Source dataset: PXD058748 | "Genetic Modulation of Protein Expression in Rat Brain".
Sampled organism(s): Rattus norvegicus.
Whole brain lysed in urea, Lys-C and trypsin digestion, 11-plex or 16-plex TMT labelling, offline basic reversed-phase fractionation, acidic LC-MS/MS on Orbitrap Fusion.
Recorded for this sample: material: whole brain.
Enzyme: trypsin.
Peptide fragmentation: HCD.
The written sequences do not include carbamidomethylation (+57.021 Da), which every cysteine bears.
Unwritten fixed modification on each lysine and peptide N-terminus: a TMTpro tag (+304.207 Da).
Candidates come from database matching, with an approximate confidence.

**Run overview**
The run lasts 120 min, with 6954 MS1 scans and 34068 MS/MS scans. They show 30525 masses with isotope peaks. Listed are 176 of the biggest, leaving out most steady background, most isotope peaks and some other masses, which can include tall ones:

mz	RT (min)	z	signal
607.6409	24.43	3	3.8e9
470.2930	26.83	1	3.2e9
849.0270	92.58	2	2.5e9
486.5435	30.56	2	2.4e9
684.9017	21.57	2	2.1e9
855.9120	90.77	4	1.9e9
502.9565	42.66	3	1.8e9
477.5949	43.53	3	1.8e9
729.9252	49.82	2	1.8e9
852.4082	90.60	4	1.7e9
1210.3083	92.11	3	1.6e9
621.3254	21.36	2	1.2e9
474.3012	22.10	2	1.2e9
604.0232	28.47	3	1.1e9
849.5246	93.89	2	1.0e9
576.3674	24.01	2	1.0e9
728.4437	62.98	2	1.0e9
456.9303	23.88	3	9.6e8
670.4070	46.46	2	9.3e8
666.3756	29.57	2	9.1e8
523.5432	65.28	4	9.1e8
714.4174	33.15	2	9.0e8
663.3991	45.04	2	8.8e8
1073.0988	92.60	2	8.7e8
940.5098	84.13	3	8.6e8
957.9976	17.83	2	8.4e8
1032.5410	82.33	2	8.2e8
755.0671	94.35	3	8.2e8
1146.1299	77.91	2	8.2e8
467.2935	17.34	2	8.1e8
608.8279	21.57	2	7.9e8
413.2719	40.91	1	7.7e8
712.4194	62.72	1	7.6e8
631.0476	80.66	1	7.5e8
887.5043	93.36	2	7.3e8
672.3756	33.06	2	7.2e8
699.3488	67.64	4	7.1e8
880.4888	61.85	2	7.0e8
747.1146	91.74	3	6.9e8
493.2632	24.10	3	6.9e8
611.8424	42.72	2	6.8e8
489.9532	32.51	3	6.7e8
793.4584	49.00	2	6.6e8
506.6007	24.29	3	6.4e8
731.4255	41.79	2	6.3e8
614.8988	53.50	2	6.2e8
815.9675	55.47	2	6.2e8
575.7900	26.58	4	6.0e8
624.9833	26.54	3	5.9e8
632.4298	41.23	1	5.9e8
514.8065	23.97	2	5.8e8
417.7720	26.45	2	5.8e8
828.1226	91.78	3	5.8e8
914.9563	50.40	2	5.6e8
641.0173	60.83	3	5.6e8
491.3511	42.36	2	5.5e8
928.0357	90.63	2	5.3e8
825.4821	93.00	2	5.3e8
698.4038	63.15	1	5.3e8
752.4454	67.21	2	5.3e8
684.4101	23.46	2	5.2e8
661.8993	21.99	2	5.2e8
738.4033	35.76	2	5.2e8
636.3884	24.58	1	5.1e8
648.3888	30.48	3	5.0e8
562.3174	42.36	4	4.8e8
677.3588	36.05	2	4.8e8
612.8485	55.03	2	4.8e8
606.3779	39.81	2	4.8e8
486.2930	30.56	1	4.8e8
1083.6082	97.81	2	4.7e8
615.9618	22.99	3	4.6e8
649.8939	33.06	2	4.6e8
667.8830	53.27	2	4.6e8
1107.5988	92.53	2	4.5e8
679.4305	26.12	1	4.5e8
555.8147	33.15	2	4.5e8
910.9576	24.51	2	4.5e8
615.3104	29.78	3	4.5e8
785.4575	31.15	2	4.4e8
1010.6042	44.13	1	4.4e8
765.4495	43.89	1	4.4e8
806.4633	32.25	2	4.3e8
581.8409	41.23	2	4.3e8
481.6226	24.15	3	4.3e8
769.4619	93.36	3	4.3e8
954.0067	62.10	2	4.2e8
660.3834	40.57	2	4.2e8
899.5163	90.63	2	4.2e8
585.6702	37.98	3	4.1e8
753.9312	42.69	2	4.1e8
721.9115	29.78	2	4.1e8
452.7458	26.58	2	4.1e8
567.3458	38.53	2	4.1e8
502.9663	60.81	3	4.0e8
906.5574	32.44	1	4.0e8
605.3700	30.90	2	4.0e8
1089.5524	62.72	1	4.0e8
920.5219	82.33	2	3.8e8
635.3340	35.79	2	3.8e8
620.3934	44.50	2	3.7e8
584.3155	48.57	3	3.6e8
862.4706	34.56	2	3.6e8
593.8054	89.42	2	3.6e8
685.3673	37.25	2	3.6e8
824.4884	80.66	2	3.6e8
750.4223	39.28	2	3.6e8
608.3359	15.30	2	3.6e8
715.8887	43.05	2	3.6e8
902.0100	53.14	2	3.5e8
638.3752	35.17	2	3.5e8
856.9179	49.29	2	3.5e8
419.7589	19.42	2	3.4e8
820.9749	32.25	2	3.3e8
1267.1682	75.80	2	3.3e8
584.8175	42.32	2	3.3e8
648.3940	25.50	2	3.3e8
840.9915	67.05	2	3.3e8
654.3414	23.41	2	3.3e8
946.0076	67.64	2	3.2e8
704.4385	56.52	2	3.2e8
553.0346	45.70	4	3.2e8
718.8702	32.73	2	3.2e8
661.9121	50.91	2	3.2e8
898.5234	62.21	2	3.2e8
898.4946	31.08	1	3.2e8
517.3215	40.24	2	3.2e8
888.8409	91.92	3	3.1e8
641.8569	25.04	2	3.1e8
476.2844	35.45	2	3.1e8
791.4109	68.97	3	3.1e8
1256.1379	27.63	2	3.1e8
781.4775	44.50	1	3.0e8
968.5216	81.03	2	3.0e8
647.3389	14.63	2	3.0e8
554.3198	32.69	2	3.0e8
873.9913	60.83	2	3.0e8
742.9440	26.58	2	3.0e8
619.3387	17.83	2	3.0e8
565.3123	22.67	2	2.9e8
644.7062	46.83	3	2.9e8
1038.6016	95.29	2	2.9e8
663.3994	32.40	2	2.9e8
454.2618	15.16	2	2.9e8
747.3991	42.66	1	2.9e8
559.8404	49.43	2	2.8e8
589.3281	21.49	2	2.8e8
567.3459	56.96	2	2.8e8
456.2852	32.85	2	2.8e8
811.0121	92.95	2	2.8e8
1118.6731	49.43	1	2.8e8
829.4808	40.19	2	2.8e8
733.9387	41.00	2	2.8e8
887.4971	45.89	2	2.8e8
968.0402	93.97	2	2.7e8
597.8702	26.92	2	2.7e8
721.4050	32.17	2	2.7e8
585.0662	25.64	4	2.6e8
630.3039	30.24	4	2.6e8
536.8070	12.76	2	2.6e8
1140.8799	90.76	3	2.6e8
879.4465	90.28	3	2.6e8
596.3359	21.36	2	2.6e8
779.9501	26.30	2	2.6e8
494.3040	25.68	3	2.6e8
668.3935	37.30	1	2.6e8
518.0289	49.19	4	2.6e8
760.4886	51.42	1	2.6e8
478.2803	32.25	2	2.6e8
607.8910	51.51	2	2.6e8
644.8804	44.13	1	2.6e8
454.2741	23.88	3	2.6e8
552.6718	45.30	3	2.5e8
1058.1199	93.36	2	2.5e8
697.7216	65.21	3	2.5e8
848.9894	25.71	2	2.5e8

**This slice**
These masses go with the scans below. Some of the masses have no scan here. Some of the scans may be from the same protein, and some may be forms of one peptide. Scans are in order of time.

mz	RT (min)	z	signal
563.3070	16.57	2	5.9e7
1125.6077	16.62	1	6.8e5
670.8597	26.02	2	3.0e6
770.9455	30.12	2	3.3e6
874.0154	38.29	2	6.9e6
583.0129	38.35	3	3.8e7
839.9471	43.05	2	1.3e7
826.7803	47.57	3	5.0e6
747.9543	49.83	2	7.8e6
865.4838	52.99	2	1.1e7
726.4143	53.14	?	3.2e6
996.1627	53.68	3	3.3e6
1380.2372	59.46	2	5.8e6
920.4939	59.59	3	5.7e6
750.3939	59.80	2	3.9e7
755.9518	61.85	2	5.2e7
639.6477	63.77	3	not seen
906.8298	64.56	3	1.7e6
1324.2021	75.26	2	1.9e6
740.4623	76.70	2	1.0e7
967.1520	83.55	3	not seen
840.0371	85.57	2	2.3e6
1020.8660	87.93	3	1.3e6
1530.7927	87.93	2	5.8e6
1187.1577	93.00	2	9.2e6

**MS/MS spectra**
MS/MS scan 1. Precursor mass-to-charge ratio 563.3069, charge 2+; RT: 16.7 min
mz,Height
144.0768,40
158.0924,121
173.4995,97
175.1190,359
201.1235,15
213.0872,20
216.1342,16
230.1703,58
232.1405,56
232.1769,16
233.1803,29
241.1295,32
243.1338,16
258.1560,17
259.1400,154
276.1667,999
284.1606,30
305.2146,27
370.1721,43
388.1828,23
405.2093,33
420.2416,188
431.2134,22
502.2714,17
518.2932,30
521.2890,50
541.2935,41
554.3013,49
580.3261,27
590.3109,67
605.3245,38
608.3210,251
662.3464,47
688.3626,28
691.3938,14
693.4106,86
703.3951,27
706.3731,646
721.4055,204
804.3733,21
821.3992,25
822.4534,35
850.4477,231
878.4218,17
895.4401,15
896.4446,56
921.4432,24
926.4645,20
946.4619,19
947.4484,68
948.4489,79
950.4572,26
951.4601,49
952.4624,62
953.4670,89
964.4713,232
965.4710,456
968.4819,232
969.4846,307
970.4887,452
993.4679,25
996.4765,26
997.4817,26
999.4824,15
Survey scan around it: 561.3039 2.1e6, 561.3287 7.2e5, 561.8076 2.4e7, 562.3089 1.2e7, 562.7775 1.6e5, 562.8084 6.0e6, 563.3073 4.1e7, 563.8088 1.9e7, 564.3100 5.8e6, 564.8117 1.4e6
First choice: DTSLETR
Confidence in the match: 99%
Protein: Bifunctional purine biosynthesis protein ATIC (Atic, O35567)
Peak annotations:
158.0924 → y1-NH3
175.1190 → y1
201.1235 → int SL
243.1338 → int LE
258.1560 → y2-H2O
259.1400 → y2-NH3
276.1667 → y2
305.2146 → whole tag
388.1828 → y3-NH3
405.2093 → y3
420.2416 → b1
431.2134 → int TSLE
518.2932 → y4
521.2890 → b2
554.3013 → prec-H2O^2+
580.3261 → a3
590.3109 → b3-H2O
605.3245 → y5
608.3210 → b3
688.3626 → y6-H2O
693.4106 → a4
703.3951 → b4-H2O
706.3731 → y6
721.4055 → b4
822.4534 → a5
850.4477 → b5

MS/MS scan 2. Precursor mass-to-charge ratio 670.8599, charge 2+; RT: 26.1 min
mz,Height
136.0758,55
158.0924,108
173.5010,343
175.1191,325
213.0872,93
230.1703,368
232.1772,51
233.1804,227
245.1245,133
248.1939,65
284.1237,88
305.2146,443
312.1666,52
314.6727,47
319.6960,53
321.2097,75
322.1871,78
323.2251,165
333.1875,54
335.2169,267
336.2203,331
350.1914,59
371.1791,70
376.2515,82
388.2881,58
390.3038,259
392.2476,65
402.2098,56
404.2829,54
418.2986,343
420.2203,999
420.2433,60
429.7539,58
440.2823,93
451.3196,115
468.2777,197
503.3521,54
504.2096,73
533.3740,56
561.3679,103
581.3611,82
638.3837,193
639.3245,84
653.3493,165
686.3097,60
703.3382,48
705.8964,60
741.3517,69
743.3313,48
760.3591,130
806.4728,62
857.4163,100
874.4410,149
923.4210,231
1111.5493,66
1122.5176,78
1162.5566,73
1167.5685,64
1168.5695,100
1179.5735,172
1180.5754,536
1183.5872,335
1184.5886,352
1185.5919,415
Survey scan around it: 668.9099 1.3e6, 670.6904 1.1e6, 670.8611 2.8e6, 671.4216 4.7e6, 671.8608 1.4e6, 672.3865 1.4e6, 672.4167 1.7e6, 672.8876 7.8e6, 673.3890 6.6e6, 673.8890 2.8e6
First choice: IYGPADSASR
Confidence in the match: 99%
Protein: Plexin domain containing 2 (Plxdc2, A0ABK0LUU7)
Peak annotations:
136.0758 → immonium Y
158.0924 → y1-NH3
175.1191 → y1
245.1245 → y2-NH3
284.1237 → int PAD
305.2146 → whole tag
333.1875 → y3
390.3038 → a1
402.2098 → y4-H2O
418.2986 → b1
420.2203 → y4
581.3611 → b2
638.3837 → b3
686.3097 → y7-NH3
703.3382 → y7
743.3313 → y8-NH3
760.3591 → y8
806.4728 → b5
923.4210 → y9

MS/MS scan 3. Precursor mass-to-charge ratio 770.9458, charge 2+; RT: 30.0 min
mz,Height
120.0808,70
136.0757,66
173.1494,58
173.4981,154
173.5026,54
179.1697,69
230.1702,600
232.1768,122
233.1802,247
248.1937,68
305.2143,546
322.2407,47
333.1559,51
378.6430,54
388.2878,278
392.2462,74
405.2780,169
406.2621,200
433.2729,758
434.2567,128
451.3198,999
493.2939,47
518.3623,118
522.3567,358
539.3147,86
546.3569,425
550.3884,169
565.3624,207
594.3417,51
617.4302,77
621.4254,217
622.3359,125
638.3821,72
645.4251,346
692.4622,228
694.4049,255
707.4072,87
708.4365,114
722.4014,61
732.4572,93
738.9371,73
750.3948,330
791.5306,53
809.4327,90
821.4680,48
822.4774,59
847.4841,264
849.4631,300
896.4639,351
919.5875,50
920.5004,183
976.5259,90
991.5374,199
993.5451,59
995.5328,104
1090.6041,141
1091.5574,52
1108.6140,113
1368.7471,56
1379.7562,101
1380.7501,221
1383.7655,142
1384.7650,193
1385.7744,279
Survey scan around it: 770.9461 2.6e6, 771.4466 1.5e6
First choice: QLVSDENK
Confidence in the match: 99%
Protein: Large ribosomal subunit protein uL3m (Mrpl3, P18665)
Peak annotations:
305.2143 → whole tag
405.2780 → a1
433.2729 → b1
451.3198 → y1
518.3623 → a2
546.3569 → b2
565.3624 → y2
617.4302 → a3
645.4251 → b3
694.4049 → y3
732.4572 → b4
809.4327 → y4
847.4841 → b5
896.4639 → y5
976.5259 → b6
995.5328 → y6
1090.6041 → y7-H2O
1108.6140 → y7

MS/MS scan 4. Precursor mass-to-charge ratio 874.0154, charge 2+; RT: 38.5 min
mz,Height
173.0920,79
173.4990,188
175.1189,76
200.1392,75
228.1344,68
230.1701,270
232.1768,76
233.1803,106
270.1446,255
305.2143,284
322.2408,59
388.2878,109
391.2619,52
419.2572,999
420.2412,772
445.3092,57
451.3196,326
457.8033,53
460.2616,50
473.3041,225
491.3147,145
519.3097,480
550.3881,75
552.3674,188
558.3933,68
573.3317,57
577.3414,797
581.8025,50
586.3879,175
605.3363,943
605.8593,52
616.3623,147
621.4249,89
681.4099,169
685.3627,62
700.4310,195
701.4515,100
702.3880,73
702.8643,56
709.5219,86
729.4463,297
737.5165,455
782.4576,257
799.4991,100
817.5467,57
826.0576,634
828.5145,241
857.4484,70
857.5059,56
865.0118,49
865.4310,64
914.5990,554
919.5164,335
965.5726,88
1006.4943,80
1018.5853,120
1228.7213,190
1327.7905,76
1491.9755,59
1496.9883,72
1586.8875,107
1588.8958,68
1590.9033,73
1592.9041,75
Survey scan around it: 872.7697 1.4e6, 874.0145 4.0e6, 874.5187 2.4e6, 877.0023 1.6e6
First choice: DVPIVHTETK
Confidence in the match: 99%
Protein: Protein 4.1 (Epb41, A6ISR5)
Peak annotations:
305.2143 → whole tag
420.2412 → b1
451.3196 → y1
460.2616 → y5^2+
491.3147 → a2
519.3097 → b2
552.3674 → y2
605.8593 → y8-H2O^2+
616.3623 → b3
681.4099 → y3
701.4515 → a4
729.4463 → b4
782.4576 → y4
828.5145 → b5
865.0118 → prec-H2O^2+
919.5164 → y5
965.5726 → b6
1018.5853 → y6
1228.7213 → y8
1327.7905 → y9

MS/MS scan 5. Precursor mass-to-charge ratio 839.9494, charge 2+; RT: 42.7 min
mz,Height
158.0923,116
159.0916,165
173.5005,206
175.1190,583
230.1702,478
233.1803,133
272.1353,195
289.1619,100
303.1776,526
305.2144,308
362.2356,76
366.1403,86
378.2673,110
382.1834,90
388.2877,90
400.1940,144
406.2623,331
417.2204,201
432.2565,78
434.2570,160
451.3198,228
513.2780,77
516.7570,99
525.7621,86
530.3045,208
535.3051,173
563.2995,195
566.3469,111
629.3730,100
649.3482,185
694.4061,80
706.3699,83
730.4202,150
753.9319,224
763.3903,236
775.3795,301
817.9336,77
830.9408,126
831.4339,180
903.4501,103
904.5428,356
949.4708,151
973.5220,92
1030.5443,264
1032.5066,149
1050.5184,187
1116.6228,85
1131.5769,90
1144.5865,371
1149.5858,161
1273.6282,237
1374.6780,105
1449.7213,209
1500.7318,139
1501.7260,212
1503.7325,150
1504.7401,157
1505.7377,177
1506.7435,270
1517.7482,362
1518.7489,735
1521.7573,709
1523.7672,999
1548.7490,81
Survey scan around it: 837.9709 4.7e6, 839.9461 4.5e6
First choice: TENGGWTVIQNR
Confidence in the match: 90%
Protein: Fibrinogen beta chain (Fgb, P14480)
Peak annotations:
158.0923 → y1-NH3
159.0916 → immonium W
175.1190 → y1
272.1353 → y2-NH3
289.1619 → y2
305.2144 → whole tag
378.2673 → a1
400.1940 → y3-NH3
406.2623 → b1
417.2204 → y3
513.2780 → y4-NH3
530.3045 → y4
535.3051 → b2
629.3730 → y5
649.3482 → b3
706.3699 → b4
730.4202 → y6
763.3903 → b5
830.9408 → prec-H2O^2+
831.4339 → prec-NH3^2+
949.4708 → b6
973.5220 → y8
1030.5443 → y9
1032.5066 → b7-H2O
1050.5184 → b7
1131.5769 → b8-H2O
1144.5865 → y10
1149.5858 → b8
1273.6282 → y11

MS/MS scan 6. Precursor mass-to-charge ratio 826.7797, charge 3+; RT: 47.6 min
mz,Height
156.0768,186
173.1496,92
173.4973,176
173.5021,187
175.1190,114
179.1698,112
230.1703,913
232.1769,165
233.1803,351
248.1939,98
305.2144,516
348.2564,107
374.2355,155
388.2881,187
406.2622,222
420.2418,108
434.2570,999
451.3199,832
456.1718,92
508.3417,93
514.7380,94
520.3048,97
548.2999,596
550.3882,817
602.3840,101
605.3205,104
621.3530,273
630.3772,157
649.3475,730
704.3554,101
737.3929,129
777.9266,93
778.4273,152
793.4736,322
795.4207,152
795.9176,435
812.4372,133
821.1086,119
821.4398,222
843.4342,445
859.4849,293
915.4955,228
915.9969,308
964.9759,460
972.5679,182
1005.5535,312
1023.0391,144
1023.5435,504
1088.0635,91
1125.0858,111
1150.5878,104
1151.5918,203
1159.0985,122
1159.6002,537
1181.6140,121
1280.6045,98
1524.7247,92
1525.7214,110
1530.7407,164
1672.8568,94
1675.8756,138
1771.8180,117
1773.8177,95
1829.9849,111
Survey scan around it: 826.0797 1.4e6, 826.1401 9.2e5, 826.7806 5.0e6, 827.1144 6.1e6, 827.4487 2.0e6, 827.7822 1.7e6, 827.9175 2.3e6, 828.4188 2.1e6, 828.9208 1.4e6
First choice: ENTPLLNCARPDQDVK
Confidence in the match: 99%
Protein: Ephrin-B2 (Efnb2, A6IWT6)
Peak annotations:
305.2144 → whole tag
406.2622 → a1
434.2570 → b1
451.3199 → y1
456.1718 → int PDQD
520.3048 → a2
548.2999 → b2
550.3882 → y2
621.3530 → a3
649.3475 → b3
737.3929 → b10^2+
793.4736 → y4
821.1086 → prec-NH3^3+
821.4398 → prec-NH3^3+ M+1
843.4342 → b12^2+
859.4849 → b5
915.4955 → y13^2+
915.9969 → y13^2+ M+1
964.9759 → b14^2+
972.5679 → b6
1005.5535 → y6
1023.0391 → y15^2+
1829.9849 → y13

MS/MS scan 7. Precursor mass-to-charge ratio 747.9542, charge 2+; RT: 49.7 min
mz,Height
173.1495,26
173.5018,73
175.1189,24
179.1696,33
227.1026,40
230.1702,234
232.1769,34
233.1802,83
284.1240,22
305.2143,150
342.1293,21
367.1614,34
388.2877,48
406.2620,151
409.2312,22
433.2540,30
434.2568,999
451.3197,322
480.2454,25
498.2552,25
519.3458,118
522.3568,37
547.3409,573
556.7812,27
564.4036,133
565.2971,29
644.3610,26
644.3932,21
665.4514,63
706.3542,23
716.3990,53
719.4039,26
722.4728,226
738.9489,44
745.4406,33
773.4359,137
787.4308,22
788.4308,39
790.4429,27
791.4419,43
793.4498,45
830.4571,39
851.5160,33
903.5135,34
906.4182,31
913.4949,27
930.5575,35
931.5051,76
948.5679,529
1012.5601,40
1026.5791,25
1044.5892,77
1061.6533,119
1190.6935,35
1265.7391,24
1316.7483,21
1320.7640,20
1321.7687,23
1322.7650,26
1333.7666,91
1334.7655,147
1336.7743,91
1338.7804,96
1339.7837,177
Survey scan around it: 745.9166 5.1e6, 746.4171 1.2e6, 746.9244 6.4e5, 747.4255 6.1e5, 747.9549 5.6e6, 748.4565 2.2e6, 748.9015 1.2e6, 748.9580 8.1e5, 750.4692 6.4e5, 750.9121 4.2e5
First choice: ELPEGTLK
Confidence in the match: 99%
Protein: Guanylate cyclase soluble subunit alpha-2 (Gucy1a2, Q9WVI4)
Peak annotations:
227.1026 → int PE
284.1240 → int PEG
305.2143 → whole tag
406.2620 → a1
434.2568 → b1
451.3197 → y1
498.2552 → int PEGTL
519.3458 → a2
547.3409 → b2
564.4036 → y2
644.3932 → b3
665.4514 → y3
722.4728 → y4
738.9489 → prec-H2O^2+
745.4406 → a4
773.4359 → b4
830.4571 → b5
851.5160 → y5
903.5135 → a6
913.4949 → b6-H2O
930.5575 → y6-H2O
931.5051 → b6
948.5679 → y6
1026.5791 → b7-H2O
1044.5892 → b7
1061.6533 → y7

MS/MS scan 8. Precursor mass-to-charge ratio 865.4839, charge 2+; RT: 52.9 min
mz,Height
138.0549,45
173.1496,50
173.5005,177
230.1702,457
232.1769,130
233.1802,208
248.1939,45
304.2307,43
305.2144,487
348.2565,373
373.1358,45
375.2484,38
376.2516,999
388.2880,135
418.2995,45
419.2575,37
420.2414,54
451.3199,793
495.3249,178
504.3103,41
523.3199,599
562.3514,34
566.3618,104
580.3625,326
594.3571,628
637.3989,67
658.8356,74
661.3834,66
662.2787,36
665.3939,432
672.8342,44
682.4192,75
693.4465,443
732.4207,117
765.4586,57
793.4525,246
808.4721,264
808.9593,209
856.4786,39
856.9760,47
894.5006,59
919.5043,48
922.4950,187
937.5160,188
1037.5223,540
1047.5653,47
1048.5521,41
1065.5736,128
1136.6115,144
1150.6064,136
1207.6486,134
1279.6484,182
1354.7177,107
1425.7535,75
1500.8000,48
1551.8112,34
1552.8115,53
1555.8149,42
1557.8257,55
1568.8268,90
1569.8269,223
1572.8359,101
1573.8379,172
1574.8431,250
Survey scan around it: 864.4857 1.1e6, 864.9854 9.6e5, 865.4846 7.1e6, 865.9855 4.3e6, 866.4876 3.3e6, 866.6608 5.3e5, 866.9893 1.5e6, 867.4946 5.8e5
First choice: AFAAQEDLEK
Confidence in the match: 99%
Protein: Radixin (Rdx, Q5PQK5)
Peak annotations:
305.2144 → whole tag
348.2565 → a1
373.1358 → int QED
376.2516 → b1
451.3199 → y1
495.3249 → a2
523.3199 → b2
562.3514 → y2-H2O
566.3618 → a3
580.3625 → y2
594.3571 → b3
637.3989 → a4
665.3939 → b4
693.4465 → y3
765.4586 → a5
793.4525 → b5
808.4721 → y4
856.4786 → prec-H2O^2+
856.9760 → prec-NH3^2+
894.5006 → a6
919.5043 → y5-H2O
922.4950 → b6
937.5160 → y5
1037.5223 → b7
1047.5653 → y6-H2O
1048.5521 → y6-NH3
1065.5736 → y6
1136.6115 → y7
1150.6064 → b8
1207.6486 → y8
1279.6484 → b9
1354.7177 → y9

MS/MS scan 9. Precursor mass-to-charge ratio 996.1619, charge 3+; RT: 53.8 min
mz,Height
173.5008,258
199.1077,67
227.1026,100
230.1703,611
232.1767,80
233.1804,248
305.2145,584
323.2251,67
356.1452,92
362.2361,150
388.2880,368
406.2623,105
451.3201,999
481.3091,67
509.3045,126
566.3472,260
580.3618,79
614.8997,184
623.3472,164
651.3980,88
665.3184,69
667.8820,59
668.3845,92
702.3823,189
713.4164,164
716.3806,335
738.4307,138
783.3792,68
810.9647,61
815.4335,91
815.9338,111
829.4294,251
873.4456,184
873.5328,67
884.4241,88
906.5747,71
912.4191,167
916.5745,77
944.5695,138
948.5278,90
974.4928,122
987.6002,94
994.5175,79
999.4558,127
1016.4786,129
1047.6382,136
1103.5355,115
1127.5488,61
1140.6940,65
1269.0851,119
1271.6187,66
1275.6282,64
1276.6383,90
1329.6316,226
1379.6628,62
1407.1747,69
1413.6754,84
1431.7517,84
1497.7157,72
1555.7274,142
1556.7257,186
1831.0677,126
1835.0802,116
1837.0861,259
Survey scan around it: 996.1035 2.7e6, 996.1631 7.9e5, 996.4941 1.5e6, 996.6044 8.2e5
First choice: GFNCESKPEPEETCFDK
Confidence in the match: 99%
Protein: Fibronectin (Fn1, P04937)
Peak annotations:
305.2145 → whole tag
356.1452 → int EPE
362.2361 → b1
451.3201 → y1
481.3091 → a2
509.3045 → b2
566.3472 → y2
623.3472 → b3
665.3184 → y8^2+
713.4164 → y3
716.3806 → b7^2+
783.3792 → b4
829.4294 → b9^2+
873.4456 → y4
884.4241 → a5
912.4191 → b5
974.4928 → y5
994.5175 → y11^2+
999.4558 → b6
1103.5355 → y6
1329.6316 → y8
1431.7517 → b7
1555.7274 → y10
1556.7257 → y10 M+1

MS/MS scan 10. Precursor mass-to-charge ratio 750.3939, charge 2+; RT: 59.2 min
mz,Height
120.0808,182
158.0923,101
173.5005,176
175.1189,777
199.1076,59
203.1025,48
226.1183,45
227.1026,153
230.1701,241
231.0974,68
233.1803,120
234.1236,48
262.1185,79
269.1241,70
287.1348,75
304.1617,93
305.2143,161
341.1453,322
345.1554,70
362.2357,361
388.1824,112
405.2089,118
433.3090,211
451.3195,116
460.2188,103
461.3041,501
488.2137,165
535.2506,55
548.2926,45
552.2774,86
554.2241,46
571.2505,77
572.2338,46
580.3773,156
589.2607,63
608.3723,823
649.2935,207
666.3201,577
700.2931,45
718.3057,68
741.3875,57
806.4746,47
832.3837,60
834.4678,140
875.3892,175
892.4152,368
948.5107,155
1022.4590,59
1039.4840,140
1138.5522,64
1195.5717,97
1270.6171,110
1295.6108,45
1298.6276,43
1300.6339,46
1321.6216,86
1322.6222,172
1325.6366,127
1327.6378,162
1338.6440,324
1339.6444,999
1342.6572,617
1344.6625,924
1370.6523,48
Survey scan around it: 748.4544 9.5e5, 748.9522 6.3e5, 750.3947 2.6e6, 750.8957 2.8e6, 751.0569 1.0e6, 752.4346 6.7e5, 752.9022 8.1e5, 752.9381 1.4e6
First choice: GVFPENFTER
Confidence in the match: 99%
Protein: Myc box-dependent-interacting protein 1 (Bin1, O08839)
Peak annotations:
120.0808 → immonium F
158.0923 → y1-NH3
175.1189 → y1
199.1076 → int PE-CO
203.1025 → int TE-CO
227.1026 → int PE
231.0974 → int TE
234.1236 → int NF-CO
262.1185 → int NF
287.1348 → y2-NH3
304.1617 → y2
305.2143 → whole tag
341.1453 → int PEN
362.2357 → b1
388.1824 → y3-NH3
405.2089 → y3
433.3090 → a2
461.3041 → b2
488.2137 → int FPEN
535.2506 → y4-NH3
552.2774 → y4
580.3773 → a3
589.2607 → int PENFT
608.3723 → b3
649.2935 → y5-NH3
666.3201 → y5
718.3057 → int PENFTE
741.3875 → prec-H2O^2+
806.4746 → a5
834.4678 → b5
875.3892 → y7-NH3
892.4152 → y7
948.5107 → b6
1022.4590 → y8-NH3
1039.4840 → y8
1138.5522 → y9

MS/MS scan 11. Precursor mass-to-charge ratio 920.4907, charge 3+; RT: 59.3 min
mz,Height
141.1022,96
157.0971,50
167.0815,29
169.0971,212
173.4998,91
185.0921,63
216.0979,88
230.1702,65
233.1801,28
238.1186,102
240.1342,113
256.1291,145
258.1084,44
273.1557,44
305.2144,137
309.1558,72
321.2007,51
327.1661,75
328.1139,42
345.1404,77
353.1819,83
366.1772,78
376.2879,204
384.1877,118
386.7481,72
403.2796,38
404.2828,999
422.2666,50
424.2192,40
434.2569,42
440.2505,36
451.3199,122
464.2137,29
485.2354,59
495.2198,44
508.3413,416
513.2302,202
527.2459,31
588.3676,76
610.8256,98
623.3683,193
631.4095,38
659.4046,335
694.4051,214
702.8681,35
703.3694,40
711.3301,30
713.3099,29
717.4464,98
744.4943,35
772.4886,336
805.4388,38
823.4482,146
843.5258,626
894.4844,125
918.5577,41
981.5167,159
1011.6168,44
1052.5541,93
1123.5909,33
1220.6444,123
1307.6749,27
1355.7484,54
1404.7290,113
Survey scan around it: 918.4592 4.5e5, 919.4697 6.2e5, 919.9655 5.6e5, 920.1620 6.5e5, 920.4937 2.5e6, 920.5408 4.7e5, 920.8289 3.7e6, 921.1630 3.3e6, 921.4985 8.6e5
First choice: VPSALAPASQEPSPAASAEADGK
Confidence in the match: 99%
Protein: Dynamin-1-like protein (Dnm1l, O35303)
Peak annotations:
141.1022 → int AP-CO
157.0971 → int PS-CO
167.0815 → int PS-H2O
169.0971 → int AP
185.0921 → int PS
216.0979 → int SQ
238.1186 → int PSA-H2O
240.1342 → int APA
256.1291 → int PSA
258.1084 → int QE
305.2144 → whole tag
327.1661 → int APAS
345.1404 → int SQE
353.1819 → int PSPA
376.2879 → a1
384.1877 → int PASQ
404.2828 → b1
424.2192 → int PSPAA
440.2505 → int PSALA
451.3199 → y1
508.3413 → y2
513.2302 → int PASQE
527.2459 → int PAASAE
588.3676 → b3
610.8256 → y10^2+
623.3683 → y3
631.4095 → a4
659.4046 → b4
694.4051 → y4
702.8681 → y12^2+
703.3694 → y12^2+ M+1
744.4943 → a5
772.4886 → b5
805.4388 → y5-H2O
823.4482 → y5
843.5258 → b6
894.4844 → y6
981.5167 → y7
1011.6168 → b8
1052.5541 → y8
1123.5909 → y9
1220.6444 → y10
1307.6749 → y11
1355.7484 → b11
1404.7290 → y12

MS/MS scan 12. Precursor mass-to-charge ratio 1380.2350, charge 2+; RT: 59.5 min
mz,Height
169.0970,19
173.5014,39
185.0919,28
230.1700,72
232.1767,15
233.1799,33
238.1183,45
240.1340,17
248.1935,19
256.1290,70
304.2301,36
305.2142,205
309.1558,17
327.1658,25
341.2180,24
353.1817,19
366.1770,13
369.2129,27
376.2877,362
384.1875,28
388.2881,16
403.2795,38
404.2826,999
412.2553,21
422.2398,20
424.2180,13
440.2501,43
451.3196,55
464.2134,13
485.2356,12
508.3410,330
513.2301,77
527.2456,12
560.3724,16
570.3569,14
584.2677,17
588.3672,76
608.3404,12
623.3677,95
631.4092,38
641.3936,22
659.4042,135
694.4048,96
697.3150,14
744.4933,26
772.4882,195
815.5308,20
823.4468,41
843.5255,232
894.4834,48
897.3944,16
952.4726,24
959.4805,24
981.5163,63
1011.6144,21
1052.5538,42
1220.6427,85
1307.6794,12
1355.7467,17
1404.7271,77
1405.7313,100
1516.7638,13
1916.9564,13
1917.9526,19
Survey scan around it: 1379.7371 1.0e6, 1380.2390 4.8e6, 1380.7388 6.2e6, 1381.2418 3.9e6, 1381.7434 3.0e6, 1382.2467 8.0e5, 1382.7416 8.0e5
Same neutral mass as scan 11, at another charge and at about the same time. Shared peaks include that scan's y4, y5, y6, y7, y8, y10, y11 and y12.
First choice: VPSALAPASQEPSPAASAEADGK
Confidence in the match: 99%
Protein: Dynamin-1-like protein (Dnm1l, O35303)
Peak annotations:
169.0970 → int AP
185.0919 → int PS
238.1183 → int PSA-H2O
240.1340 → int APA
256.1290 → int PSA
305.2142 → whole tag
327.1658 → int APAS
353.1817 → int PSPA
369.2129 → int PSAL
376.2877 → a1
384.1875 → int PASQ
404.2826 → b1
424.2180 → int PSPAA
440.2501 → int PSALA
451.3196 → y1
508.3410 → y2
513.2301 → int PASQE
527.2456 → int PAASAE
560.3724 → a3
570.3569 → b3-H2O
588.3672 → b3
623.3677 → y3
631.4092 → a4
641.3936 → b4-H2O
659.4042 → b4
694.4048 → y4
744.4933 → a5
772.4882 → b5
815.5308 → a6
823.4468 → y5
843.5255 → b6
894.4834 → y6
981.5163 → y7
1011.6144 → b8
1052.5538 → y8
1220.6427 → y10
1307.6794 → y11
1355.7467 → b11
1404.7271 → y12
1405.7313 → y12 M+1
1916.9564 → y17
1917.9526 → y17 M+1

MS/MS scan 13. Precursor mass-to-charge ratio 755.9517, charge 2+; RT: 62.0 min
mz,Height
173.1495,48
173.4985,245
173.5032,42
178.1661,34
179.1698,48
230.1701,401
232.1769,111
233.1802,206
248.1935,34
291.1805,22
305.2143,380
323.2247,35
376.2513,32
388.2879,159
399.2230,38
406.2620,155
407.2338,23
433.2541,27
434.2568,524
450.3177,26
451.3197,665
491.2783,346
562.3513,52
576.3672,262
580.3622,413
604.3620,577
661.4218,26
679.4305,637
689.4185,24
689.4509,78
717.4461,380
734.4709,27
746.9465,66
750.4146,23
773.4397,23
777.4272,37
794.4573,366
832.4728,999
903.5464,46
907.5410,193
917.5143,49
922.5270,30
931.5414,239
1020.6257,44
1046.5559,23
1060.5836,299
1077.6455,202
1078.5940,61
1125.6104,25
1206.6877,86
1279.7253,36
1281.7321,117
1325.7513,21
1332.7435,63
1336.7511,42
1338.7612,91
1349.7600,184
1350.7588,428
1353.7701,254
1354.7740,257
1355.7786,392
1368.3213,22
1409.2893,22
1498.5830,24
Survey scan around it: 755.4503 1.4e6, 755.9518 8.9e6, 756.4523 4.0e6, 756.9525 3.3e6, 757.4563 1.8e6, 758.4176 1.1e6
First choice: EGLLDVEK
Confidence in the match: 99%
Protein: Guanylate cyclase soluble subunit beta-1 (Gucy1b1, P20595)
Peak annotations:
305.2143 → whole tag
399.2230 → int GLLD
406.2620 → a1
434.2568 → b1
451.3197 → y1
491.2783 → b2
562.3513 → y2-H2O
576.3672 → a3
580.3622 → y2
604.3620 → b3
661.4218 → y3-H2O
679.4305 → y3
689.4509 → a4
717.4461 → b4
746.9465 → prec-H2O^2+
777.4272 → y4-NH3
794.4573 → y4
832.4728 → b5
903.5464 → a6
907.5410 → y5
931.5414 → b6
1020.6257 → y6
1060.5836 → b7
1077.6455 → y7

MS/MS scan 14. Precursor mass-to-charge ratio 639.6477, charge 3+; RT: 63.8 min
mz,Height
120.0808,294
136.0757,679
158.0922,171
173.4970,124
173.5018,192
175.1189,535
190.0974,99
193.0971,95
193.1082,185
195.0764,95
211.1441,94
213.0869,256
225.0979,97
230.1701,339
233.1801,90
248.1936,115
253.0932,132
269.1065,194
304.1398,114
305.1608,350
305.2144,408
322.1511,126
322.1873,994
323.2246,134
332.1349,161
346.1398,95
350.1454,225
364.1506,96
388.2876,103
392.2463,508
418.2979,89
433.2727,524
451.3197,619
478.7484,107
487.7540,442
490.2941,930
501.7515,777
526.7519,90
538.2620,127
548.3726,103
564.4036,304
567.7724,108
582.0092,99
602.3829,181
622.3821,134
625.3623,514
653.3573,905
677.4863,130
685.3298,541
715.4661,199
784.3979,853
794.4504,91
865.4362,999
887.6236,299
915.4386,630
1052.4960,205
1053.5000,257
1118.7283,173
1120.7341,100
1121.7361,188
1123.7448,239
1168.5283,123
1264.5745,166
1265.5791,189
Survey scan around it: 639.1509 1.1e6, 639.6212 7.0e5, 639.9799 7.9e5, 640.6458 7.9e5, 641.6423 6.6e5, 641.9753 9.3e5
First choice: QGYPDHMVFSEFR
Confidence in the match: 99%
Protein: Unconventional myosin-XVIIIa (Myo18a, D3ZFD0)
Peak annotations:
120.0808 → immonium F
136.0757 → immonium Y
158.0922 → y1-NH3
175.1189 → y1
213.0869 → int PD
225.0979 → int DH-CO
253.0932 → int DH
269.1065 → int HM
305.1608 → y2-NH3
305.2144 → whole tag
322.1873 → y2
346.1398 → int FSE-H2O
350.1454 → int PDH
364.1506 → int FSE
433.2727 → b1
490.2941 → b2
501.7515 → b6^2+
526.7519 → y8^2+
538.2620 → y4
625.3623 → a3
653.3573 → b3
685.3298 → y5
784.3979 → y6
865.4362 → b5
915.4386 → y7
1052.4960 → y8
1053.5000 → y8 M+1
1264.5745 → y10
1265.5791 → y10 M+1

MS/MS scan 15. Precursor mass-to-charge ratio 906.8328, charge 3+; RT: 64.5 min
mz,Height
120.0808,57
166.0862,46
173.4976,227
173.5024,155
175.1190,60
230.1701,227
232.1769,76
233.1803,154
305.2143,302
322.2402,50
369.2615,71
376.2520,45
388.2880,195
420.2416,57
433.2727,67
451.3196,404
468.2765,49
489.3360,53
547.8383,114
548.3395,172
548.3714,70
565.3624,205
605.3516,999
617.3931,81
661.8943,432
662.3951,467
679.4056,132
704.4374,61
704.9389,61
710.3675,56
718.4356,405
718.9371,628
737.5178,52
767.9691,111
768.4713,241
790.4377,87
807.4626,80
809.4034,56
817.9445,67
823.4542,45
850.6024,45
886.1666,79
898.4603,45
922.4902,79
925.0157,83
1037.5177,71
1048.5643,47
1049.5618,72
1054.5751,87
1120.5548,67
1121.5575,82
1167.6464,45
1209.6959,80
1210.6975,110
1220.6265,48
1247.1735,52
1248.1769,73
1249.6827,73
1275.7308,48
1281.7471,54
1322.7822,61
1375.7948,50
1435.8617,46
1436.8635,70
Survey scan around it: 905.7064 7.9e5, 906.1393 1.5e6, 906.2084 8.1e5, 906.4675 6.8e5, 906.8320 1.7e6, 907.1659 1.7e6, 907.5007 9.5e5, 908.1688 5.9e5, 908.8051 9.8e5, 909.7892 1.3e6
First choice: KLEDDILVM(ox)DDQNNK
Confidence in the match: 99%
Protein: Myosin heavy chain 11 (Myh11, A0A8I5ZNN9)
Peak annotations:
305.2143 → whole tag
369.2615 → b1^2+
451.3196 → y1
547.8383 → b4^2+
548.3395 → y2-NH3
565.3624 → y2
605.3516 → b5^2+
661.8943 → b6^2+
662.3951 → b6^2+ M+1
679.4056 → y3
718.4356 → b7^2+
718.9371 → b7^2+ M+1
737.5178 → b1
767.9691 → b8^2+
790.4377 → y4-NH3
807.4626 → y4
850.6024 → b2
922.4902 → y5
1037.5177 → y6
1120.5548 → y7-CH4SO
1121.5575 → y7-CH4SO M+1
1209.6959 → b5
1210.6975 → b5 M+1
1322.7822 → b6
1435.8617 → b7
1436.8635 → b7 M+1

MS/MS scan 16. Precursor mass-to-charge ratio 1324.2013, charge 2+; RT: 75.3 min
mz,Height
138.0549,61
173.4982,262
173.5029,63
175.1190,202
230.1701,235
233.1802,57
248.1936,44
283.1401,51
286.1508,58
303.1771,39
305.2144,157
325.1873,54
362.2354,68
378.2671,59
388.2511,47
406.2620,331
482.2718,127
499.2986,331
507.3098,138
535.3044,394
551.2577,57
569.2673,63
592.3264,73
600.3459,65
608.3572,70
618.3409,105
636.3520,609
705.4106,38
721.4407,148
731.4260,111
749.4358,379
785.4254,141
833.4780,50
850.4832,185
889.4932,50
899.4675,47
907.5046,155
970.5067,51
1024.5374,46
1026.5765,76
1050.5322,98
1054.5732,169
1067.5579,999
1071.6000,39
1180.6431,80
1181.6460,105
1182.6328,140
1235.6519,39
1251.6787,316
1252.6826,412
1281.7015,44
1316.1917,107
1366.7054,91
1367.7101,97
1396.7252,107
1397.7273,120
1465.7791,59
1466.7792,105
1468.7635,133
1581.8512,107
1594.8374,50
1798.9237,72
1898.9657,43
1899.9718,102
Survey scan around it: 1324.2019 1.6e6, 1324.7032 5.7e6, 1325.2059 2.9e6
First choice: TETITGFQVDAIPANGQTPVQR
Confidence in the match: 99%
Protein: Fibronectin (Fn1, P04937)
Peak annotations:
175.1190 → y1
283.1401 → int PAN
286.1508 → y2-NH3
303.1771 → y2
305.2144 → whole tag
325.1873 → int PVQ
378.2671 → a1
406.2620 → b1
482.2718 → y4-NH3
499.2986 → y4
507.3098 → a2
535.3044 → b2
569.2673 → int PANGQT
600.3459 → y5
608.3572 → a3
618.3409 → b3-H2O
636.3520 → b3
721.4407 → a4
731.4260 → b4-H2O
749.4358 → b4
785.4254 → y7
850.4832 → b5
889.4932 → b6-H2O
899.4675 → y8
907.5046 → b6
970.5067 → y9
1026.5765 → a7
1050.5322 → y10-NH3
1054.5732 → b7
1067.5579 → y10
1180.6431 → y11
1181.6460 → y11 M+1
1182.6328 → b8
1251.6787 → y12
1252.6826 → y12 M+1
1281.7015 → b9
1366.7054 → y13
1367.7101 → y13 M+1
1396.7252 → b10
1397.7273 → b10 M+1
1465.7791 → y14
1466.7792 → y14 M+1
1898.9657 → y18

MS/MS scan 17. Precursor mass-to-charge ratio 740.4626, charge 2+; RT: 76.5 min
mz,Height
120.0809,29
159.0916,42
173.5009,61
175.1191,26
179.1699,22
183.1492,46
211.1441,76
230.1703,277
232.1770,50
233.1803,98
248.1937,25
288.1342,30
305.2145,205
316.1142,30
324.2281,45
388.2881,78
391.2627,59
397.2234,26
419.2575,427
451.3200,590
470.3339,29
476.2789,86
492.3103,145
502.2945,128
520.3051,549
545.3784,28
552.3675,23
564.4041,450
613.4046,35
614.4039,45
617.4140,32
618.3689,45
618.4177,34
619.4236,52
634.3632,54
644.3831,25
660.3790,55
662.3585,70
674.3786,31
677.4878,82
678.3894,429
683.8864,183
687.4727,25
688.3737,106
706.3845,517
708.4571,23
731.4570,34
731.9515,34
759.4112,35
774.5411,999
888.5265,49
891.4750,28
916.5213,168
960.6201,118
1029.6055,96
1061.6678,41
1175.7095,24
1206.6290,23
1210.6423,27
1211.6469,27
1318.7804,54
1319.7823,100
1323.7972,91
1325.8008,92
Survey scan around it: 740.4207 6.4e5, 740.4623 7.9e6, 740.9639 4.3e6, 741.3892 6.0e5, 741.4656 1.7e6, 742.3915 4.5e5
First choice: NTWPILK
Confidence in the match: 99%
Protein: Phosphatidylinositol 4,5-bisphosphate 5-phosphatase A (Inpp5j, Q9JMC1)
Peak annotations:
159.0916 → immonium W
183.1492 → int PI-CO
211.1441 → int PI
288.1342 → int TW
305.2145 → whole tag
324.2281 → int PIL
391.2627 → a1
397.2234 → int WPI
419.2575 → b1
451.3200 → y1
492.3103 → a2
502.2945 → b2-H2O
520.3051 → b2
564.4041 → y2
677.4878 → y3
678.3894 → a3
688.3737 → b3-H2O
706.3845 → b3
731.4570 → prec-H2O^2+
731.9515 → prec-NH3^2+
774.5411 → y4
888.5265 → a5
916.5213 → b5
960.6201 → y5
1029.6055 → b6
1061.6678 → y6

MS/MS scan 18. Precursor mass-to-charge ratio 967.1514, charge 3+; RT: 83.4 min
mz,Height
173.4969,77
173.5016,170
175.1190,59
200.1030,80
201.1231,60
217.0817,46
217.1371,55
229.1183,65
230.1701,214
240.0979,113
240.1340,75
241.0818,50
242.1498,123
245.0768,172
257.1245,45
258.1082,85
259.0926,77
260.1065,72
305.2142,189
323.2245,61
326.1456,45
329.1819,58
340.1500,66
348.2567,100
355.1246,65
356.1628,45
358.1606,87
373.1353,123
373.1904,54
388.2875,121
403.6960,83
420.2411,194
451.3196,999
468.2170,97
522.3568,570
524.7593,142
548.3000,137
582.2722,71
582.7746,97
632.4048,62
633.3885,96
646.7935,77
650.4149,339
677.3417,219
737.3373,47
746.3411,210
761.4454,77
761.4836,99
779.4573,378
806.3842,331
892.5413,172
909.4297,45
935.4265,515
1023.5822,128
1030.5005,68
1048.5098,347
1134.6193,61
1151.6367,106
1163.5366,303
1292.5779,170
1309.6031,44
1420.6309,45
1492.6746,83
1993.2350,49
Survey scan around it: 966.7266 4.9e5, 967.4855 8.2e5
First choice: DQEEELDEQAGSIQMLEQAK
Confidence in the match: 99%
Protein: Unconventional myosin-XVIIIa (Myo18a, D3ZFD0)
Peak annotations:
200.1030 → int QA
201.1231 → int SI
217.0817 → int DE-CO
229.1183 → int LD
240.0979 → int QE-H2O
241.0818 → int EE-H2O
242.1498 → int IQ
245.0768 → int DE
257.1245 → int QAG
258.1082 → int QE
259.0926 → int EE
260.1065 → int QM
305.2142 → whole tag
329.1819 → int SIQ
340.1500 → int ELD-H2O
355.1246 → int DEQ-H2O
358.1606 → int ELD
373.1353 → int DEQ
373.1904 → int IQM
420.2411 → b1
451.3196 → y1
522.3568 → y2
548.3000 → b2
632.4048 → y3-H2O
633.3885 → y3-NH3
650.4149 → y3
677.3417 → b3
761.4454 → y4-H2O
779.4573 → y4
806.3842 → b4
892.5413 → y5
935.4265 → b5
1023.5822 → y6
1030.5005 → b6-H2O
1048.5098 → b6
1134.6193 → y7-NH3
1151.6367 → y7
1163.5366 → b7
1292.5779 → b8
1420.6309 → b9

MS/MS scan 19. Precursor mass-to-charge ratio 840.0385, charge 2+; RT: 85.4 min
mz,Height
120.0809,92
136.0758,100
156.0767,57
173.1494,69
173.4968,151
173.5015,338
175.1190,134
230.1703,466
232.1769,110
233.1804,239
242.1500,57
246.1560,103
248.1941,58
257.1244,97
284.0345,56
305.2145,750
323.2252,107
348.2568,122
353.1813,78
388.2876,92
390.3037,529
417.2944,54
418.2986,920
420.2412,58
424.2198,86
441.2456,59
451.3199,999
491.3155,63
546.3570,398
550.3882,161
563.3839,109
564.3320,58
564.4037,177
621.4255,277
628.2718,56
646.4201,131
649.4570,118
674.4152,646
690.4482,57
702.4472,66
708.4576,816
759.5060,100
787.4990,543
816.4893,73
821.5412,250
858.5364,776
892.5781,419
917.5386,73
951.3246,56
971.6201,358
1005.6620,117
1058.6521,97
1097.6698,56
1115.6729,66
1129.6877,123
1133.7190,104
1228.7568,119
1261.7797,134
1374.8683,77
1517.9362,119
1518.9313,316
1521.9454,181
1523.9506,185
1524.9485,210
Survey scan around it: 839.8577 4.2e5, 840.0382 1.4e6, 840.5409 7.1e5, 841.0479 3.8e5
First choice: IQQLAISGLK
Confidence in the match: 99%
Protein: AP-3 complex subunit mu-2 (Ap3m2, P53678) (or a close relative)
Peak annotations:
242.1500 → int QL
257.1244 → int QQ
305.2145 → whole tag
390.3037 → a1
418.2986 → b1
441.2456 → int QQLA
451.3199 → y1
546.3570 → b2
564.4037 → y2
621.4255 → y3
646.4201 → a3
674.4152 → b3
690.4482 → y4-H2O
708.4576 → y4
759.5060 → a4
787.4990 → b4
821.5412 → y5
858.5364 → b5
892.5781 → y6
971.6201 → b6
1005.6620 → y7
1058.6521 → b7
1097.6698 → b8-H2O
1115.6729 → b8
1133.7190 → y8
1228.7568 → b9
1261.7797 → y9

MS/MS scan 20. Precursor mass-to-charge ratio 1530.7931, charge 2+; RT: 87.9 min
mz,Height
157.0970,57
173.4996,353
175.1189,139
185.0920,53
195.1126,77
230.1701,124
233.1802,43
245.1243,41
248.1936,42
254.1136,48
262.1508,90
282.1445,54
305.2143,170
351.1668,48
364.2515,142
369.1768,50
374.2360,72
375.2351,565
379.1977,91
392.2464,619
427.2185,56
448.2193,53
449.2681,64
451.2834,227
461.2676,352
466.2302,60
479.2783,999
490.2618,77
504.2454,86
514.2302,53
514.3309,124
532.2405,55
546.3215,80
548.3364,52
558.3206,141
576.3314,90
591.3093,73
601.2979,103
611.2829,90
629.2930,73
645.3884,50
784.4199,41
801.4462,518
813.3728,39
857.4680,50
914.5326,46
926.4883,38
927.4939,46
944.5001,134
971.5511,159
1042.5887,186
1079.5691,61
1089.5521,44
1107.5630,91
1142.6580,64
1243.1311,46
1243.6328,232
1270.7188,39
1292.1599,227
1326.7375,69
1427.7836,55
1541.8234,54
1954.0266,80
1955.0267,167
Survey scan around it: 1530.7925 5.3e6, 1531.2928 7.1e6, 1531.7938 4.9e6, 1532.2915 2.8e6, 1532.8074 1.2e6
First choice: SSPPPSSYPSVENTGGAVAGLPLTDLSR
Confidence in the match: 99%
Protein: NADH:ubiquinone oxidoreductase subunit V3 (Ndufv3, G3V644)
Peak annotations:
157.0970 → int SP-CO
175.1189 → y1
185.0920 → int SP
195.1126 → int PP
245.1243 → y2-NH3
262.1508 → y2
282.1445 → int SPP
305.2143 → whole tag
364.2515 → a1
369.1768 → int PPSS
375.2351 → y3
379.1977 → int SPPP
392.2464 → b1
427.2185 → int PLTD
451.2834 → a2
461.2676 → b2-H2O
466.2302 → int PPPSS
479.2783 → b2
490.2618 → y4
532.2405 → int PPSSY
548.3364 → a3
558.3206 → b3-H2O
576.3314 → b3
591.3093 → y5
629.2930 → int PPPSSY
784.4199 → y7-NH3
801.4462 → y7
857.4680 → b6
914.5326 → y8
926.4883 → b7-H2O
944.5001 → b7
971.5511 → y9
1042.5887 → y10
1079.5691 → a8
1089.5521 → b8-H2O
1107.5630 → b8
1243.1311 → y25^2+
1326.7375 → y14
1427.7836 → y15
1541.8234 → y16
1954.0266 → y20
1955.0267 → y20 M+1

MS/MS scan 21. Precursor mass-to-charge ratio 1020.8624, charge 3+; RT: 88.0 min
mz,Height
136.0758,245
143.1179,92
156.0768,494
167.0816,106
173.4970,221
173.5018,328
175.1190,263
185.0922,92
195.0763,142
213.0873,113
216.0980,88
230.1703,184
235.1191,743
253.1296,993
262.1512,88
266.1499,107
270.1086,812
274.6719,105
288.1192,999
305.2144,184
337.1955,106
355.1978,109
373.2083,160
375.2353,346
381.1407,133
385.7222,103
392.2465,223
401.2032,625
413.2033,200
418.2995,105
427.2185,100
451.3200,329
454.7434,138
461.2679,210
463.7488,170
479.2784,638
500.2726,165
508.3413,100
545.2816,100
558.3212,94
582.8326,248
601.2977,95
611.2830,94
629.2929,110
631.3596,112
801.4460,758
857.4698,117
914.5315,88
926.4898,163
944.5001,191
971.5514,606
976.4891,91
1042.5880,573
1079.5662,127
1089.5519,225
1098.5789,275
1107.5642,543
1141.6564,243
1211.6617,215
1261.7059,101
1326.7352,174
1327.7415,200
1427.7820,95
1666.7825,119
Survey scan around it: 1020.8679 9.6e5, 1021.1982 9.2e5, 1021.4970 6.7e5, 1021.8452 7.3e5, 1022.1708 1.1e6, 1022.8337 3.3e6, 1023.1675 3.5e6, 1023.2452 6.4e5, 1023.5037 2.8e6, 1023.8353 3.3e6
The same neutral mass as scan 20, at another charge and at about the same time. Recurring here: that scan's y2, y3, y7, y8, y9, y10, y14 and y15.
First choice: SSPPPSSYPSVENTGGAVAGLPLTDLSR
Confidence in the match: 99%
Protein: NADH:ubiquinone oxidoreductase subunit V3 (Ndufv3, G3V644)
Peak annotations:
136.0758 → immonium Y
175.1190 → y1
216.0980 → int TGG
262.1512 → y2
305.2144 → whole tag
375.2353 → y3
392.2465 → b1
413.2033 → int PSVE
427.2185 → int PLTD
461.2679 → b2-H2O
479.2784 → b2
558.3212 → b3-H2O
629.2929 → int PPPSSY
801.4460 → y7
857.4698 → b6
914.5315 → y8
926.4898 → b7-H2O
944.5001 → b7
971.5514 → y9
1042.5880 → y10
1079.5662 → a8
1089.5519 → b8-H2O
1107.5642 → b8
1141.6564 → y11
1326.7352 → y14
1327.7415 → y14 M+1
1427.7820 → y15

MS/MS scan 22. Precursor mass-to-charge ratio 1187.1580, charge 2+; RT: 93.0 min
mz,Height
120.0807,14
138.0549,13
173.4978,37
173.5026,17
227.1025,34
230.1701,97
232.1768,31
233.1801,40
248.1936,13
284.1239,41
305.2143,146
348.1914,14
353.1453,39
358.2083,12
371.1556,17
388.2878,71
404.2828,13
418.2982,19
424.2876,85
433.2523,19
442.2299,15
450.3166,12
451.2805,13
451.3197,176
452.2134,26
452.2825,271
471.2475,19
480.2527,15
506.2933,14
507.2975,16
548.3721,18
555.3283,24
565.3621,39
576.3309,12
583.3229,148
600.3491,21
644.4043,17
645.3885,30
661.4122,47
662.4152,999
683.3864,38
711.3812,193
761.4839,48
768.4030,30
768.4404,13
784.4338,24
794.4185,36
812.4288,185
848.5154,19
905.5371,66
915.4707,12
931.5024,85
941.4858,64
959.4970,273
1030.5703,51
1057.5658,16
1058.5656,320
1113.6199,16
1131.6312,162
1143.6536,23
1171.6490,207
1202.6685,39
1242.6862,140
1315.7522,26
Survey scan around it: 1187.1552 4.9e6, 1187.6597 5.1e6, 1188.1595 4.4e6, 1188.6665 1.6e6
First choice: FMQTFVLAPEGSVPNK
Confidence in the match: 99%
Protein: G3BP stress granule assembly factor 2 (G3bp2, A0ABK0L449)
Peak annotations:
120.0807 → immonium F
227.1025 → int PE
284.1239 → int PEG
305.2143 → whole tag
348.1914 → int TFV
371.1556 → int PEGS
424.2876 → a1
451.3197 → y1
452.2825 → b1
555.3283 → a2
565.3621 → y2
583.3229 → b2
644.4043 → y3-H2O
645.3885 → y3-NH3
662.4152 → y3
683.3864 → a3
711.3812 → b3
761.4839 → y4
784.4338 → a4
794.4185 → b4-H2O
812.4288 → b4
848.5154 → y5
905.5371 → y6
931.5024 → a5
941.4858 → b5-H2O
959.4970 → b5
1030.5703 → a6
1058.5656 → b6
1113.6199 → y8-H2O
1131.6312 → y8
1143.6536 → a7
1171.6490 → b7
1202.6685 → y9
1242.6862 → b8
1315.7522 → y10

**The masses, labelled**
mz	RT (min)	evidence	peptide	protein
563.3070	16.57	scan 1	DTSLETR	Atic
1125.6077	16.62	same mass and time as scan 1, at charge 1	DTSLETR	Atic
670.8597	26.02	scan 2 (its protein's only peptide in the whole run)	IYGPADSASR	Plxdc2 (rests on one peptide)
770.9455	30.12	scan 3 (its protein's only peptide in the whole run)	QLVSDENK	Mrpl3 (rests on one peptide)
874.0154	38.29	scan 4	DVPIVHTETK	Epb41
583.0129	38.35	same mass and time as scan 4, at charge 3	DVPIVHTETK	Epb41
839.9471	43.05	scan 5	TENGGWTVIQNR	Fgb
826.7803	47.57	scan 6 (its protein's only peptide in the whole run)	ENTPLLNCARPDQDVK	Efnb2 (rests on one peptide)
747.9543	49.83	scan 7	ELPEGTLK	Gucy1a2
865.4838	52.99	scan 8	AFAAQEDLEK	Rdx
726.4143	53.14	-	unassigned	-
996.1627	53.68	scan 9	GFNCESKPEPEETCFDK	Fn1
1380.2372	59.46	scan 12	VPSALAPASQEPSPAASAEADGK	Dnm1l
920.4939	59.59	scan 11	VPSALAPASQEPSPAASAEADGK	Dnm1l
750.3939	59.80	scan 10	GVFPENFTER	Bin1
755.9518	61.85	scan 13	EGLLDVEK	Gucy1b1
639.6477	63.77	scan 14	QGYPDHMVFSEFR	Myo18a
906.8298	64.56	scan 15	KLEDDILVM(ox)DDQNNK	Myh11
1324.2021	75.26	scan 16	TETITGFQVDAIPANGQTPVQR	Fn1
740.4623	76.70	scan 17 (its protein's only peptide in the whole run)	NTWPILK	Inpp5j (rests on one peptide)
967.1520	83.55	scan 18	DQEEELDEQAGSIQMLEQAK	Myo18a
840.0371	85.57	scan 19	IQQLAISGLK	Ap3m2 (or a close relative)
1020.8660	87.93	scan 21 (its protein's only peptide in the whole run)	SSPPPSSYPSVENTGGAVAGLPLTDLSR	Ndufv3 (rests on one peptide)
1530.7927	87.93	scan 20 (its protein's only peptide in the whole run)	SSPPPSSYPSVENTGGAVAGLPLTDLSR	Ndufv3 (rests on one peptide)
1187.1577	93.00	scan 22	FMQTFVLAPEGSVPNK	G3bp2

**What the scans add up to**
- Scans 9 and 16: 2 peptides of Fibronectin (Fn1, P04937). These scans cover residues 85-101 and 1928-1949 of its 2477 residues.
- Scans 14 and 18: 2 peptides of Unconventional myosin-XVIIIa (Myo18a, D3ZFD0). These scans cover residues 1100-1112 and 1543-1562 of its 2044 residues.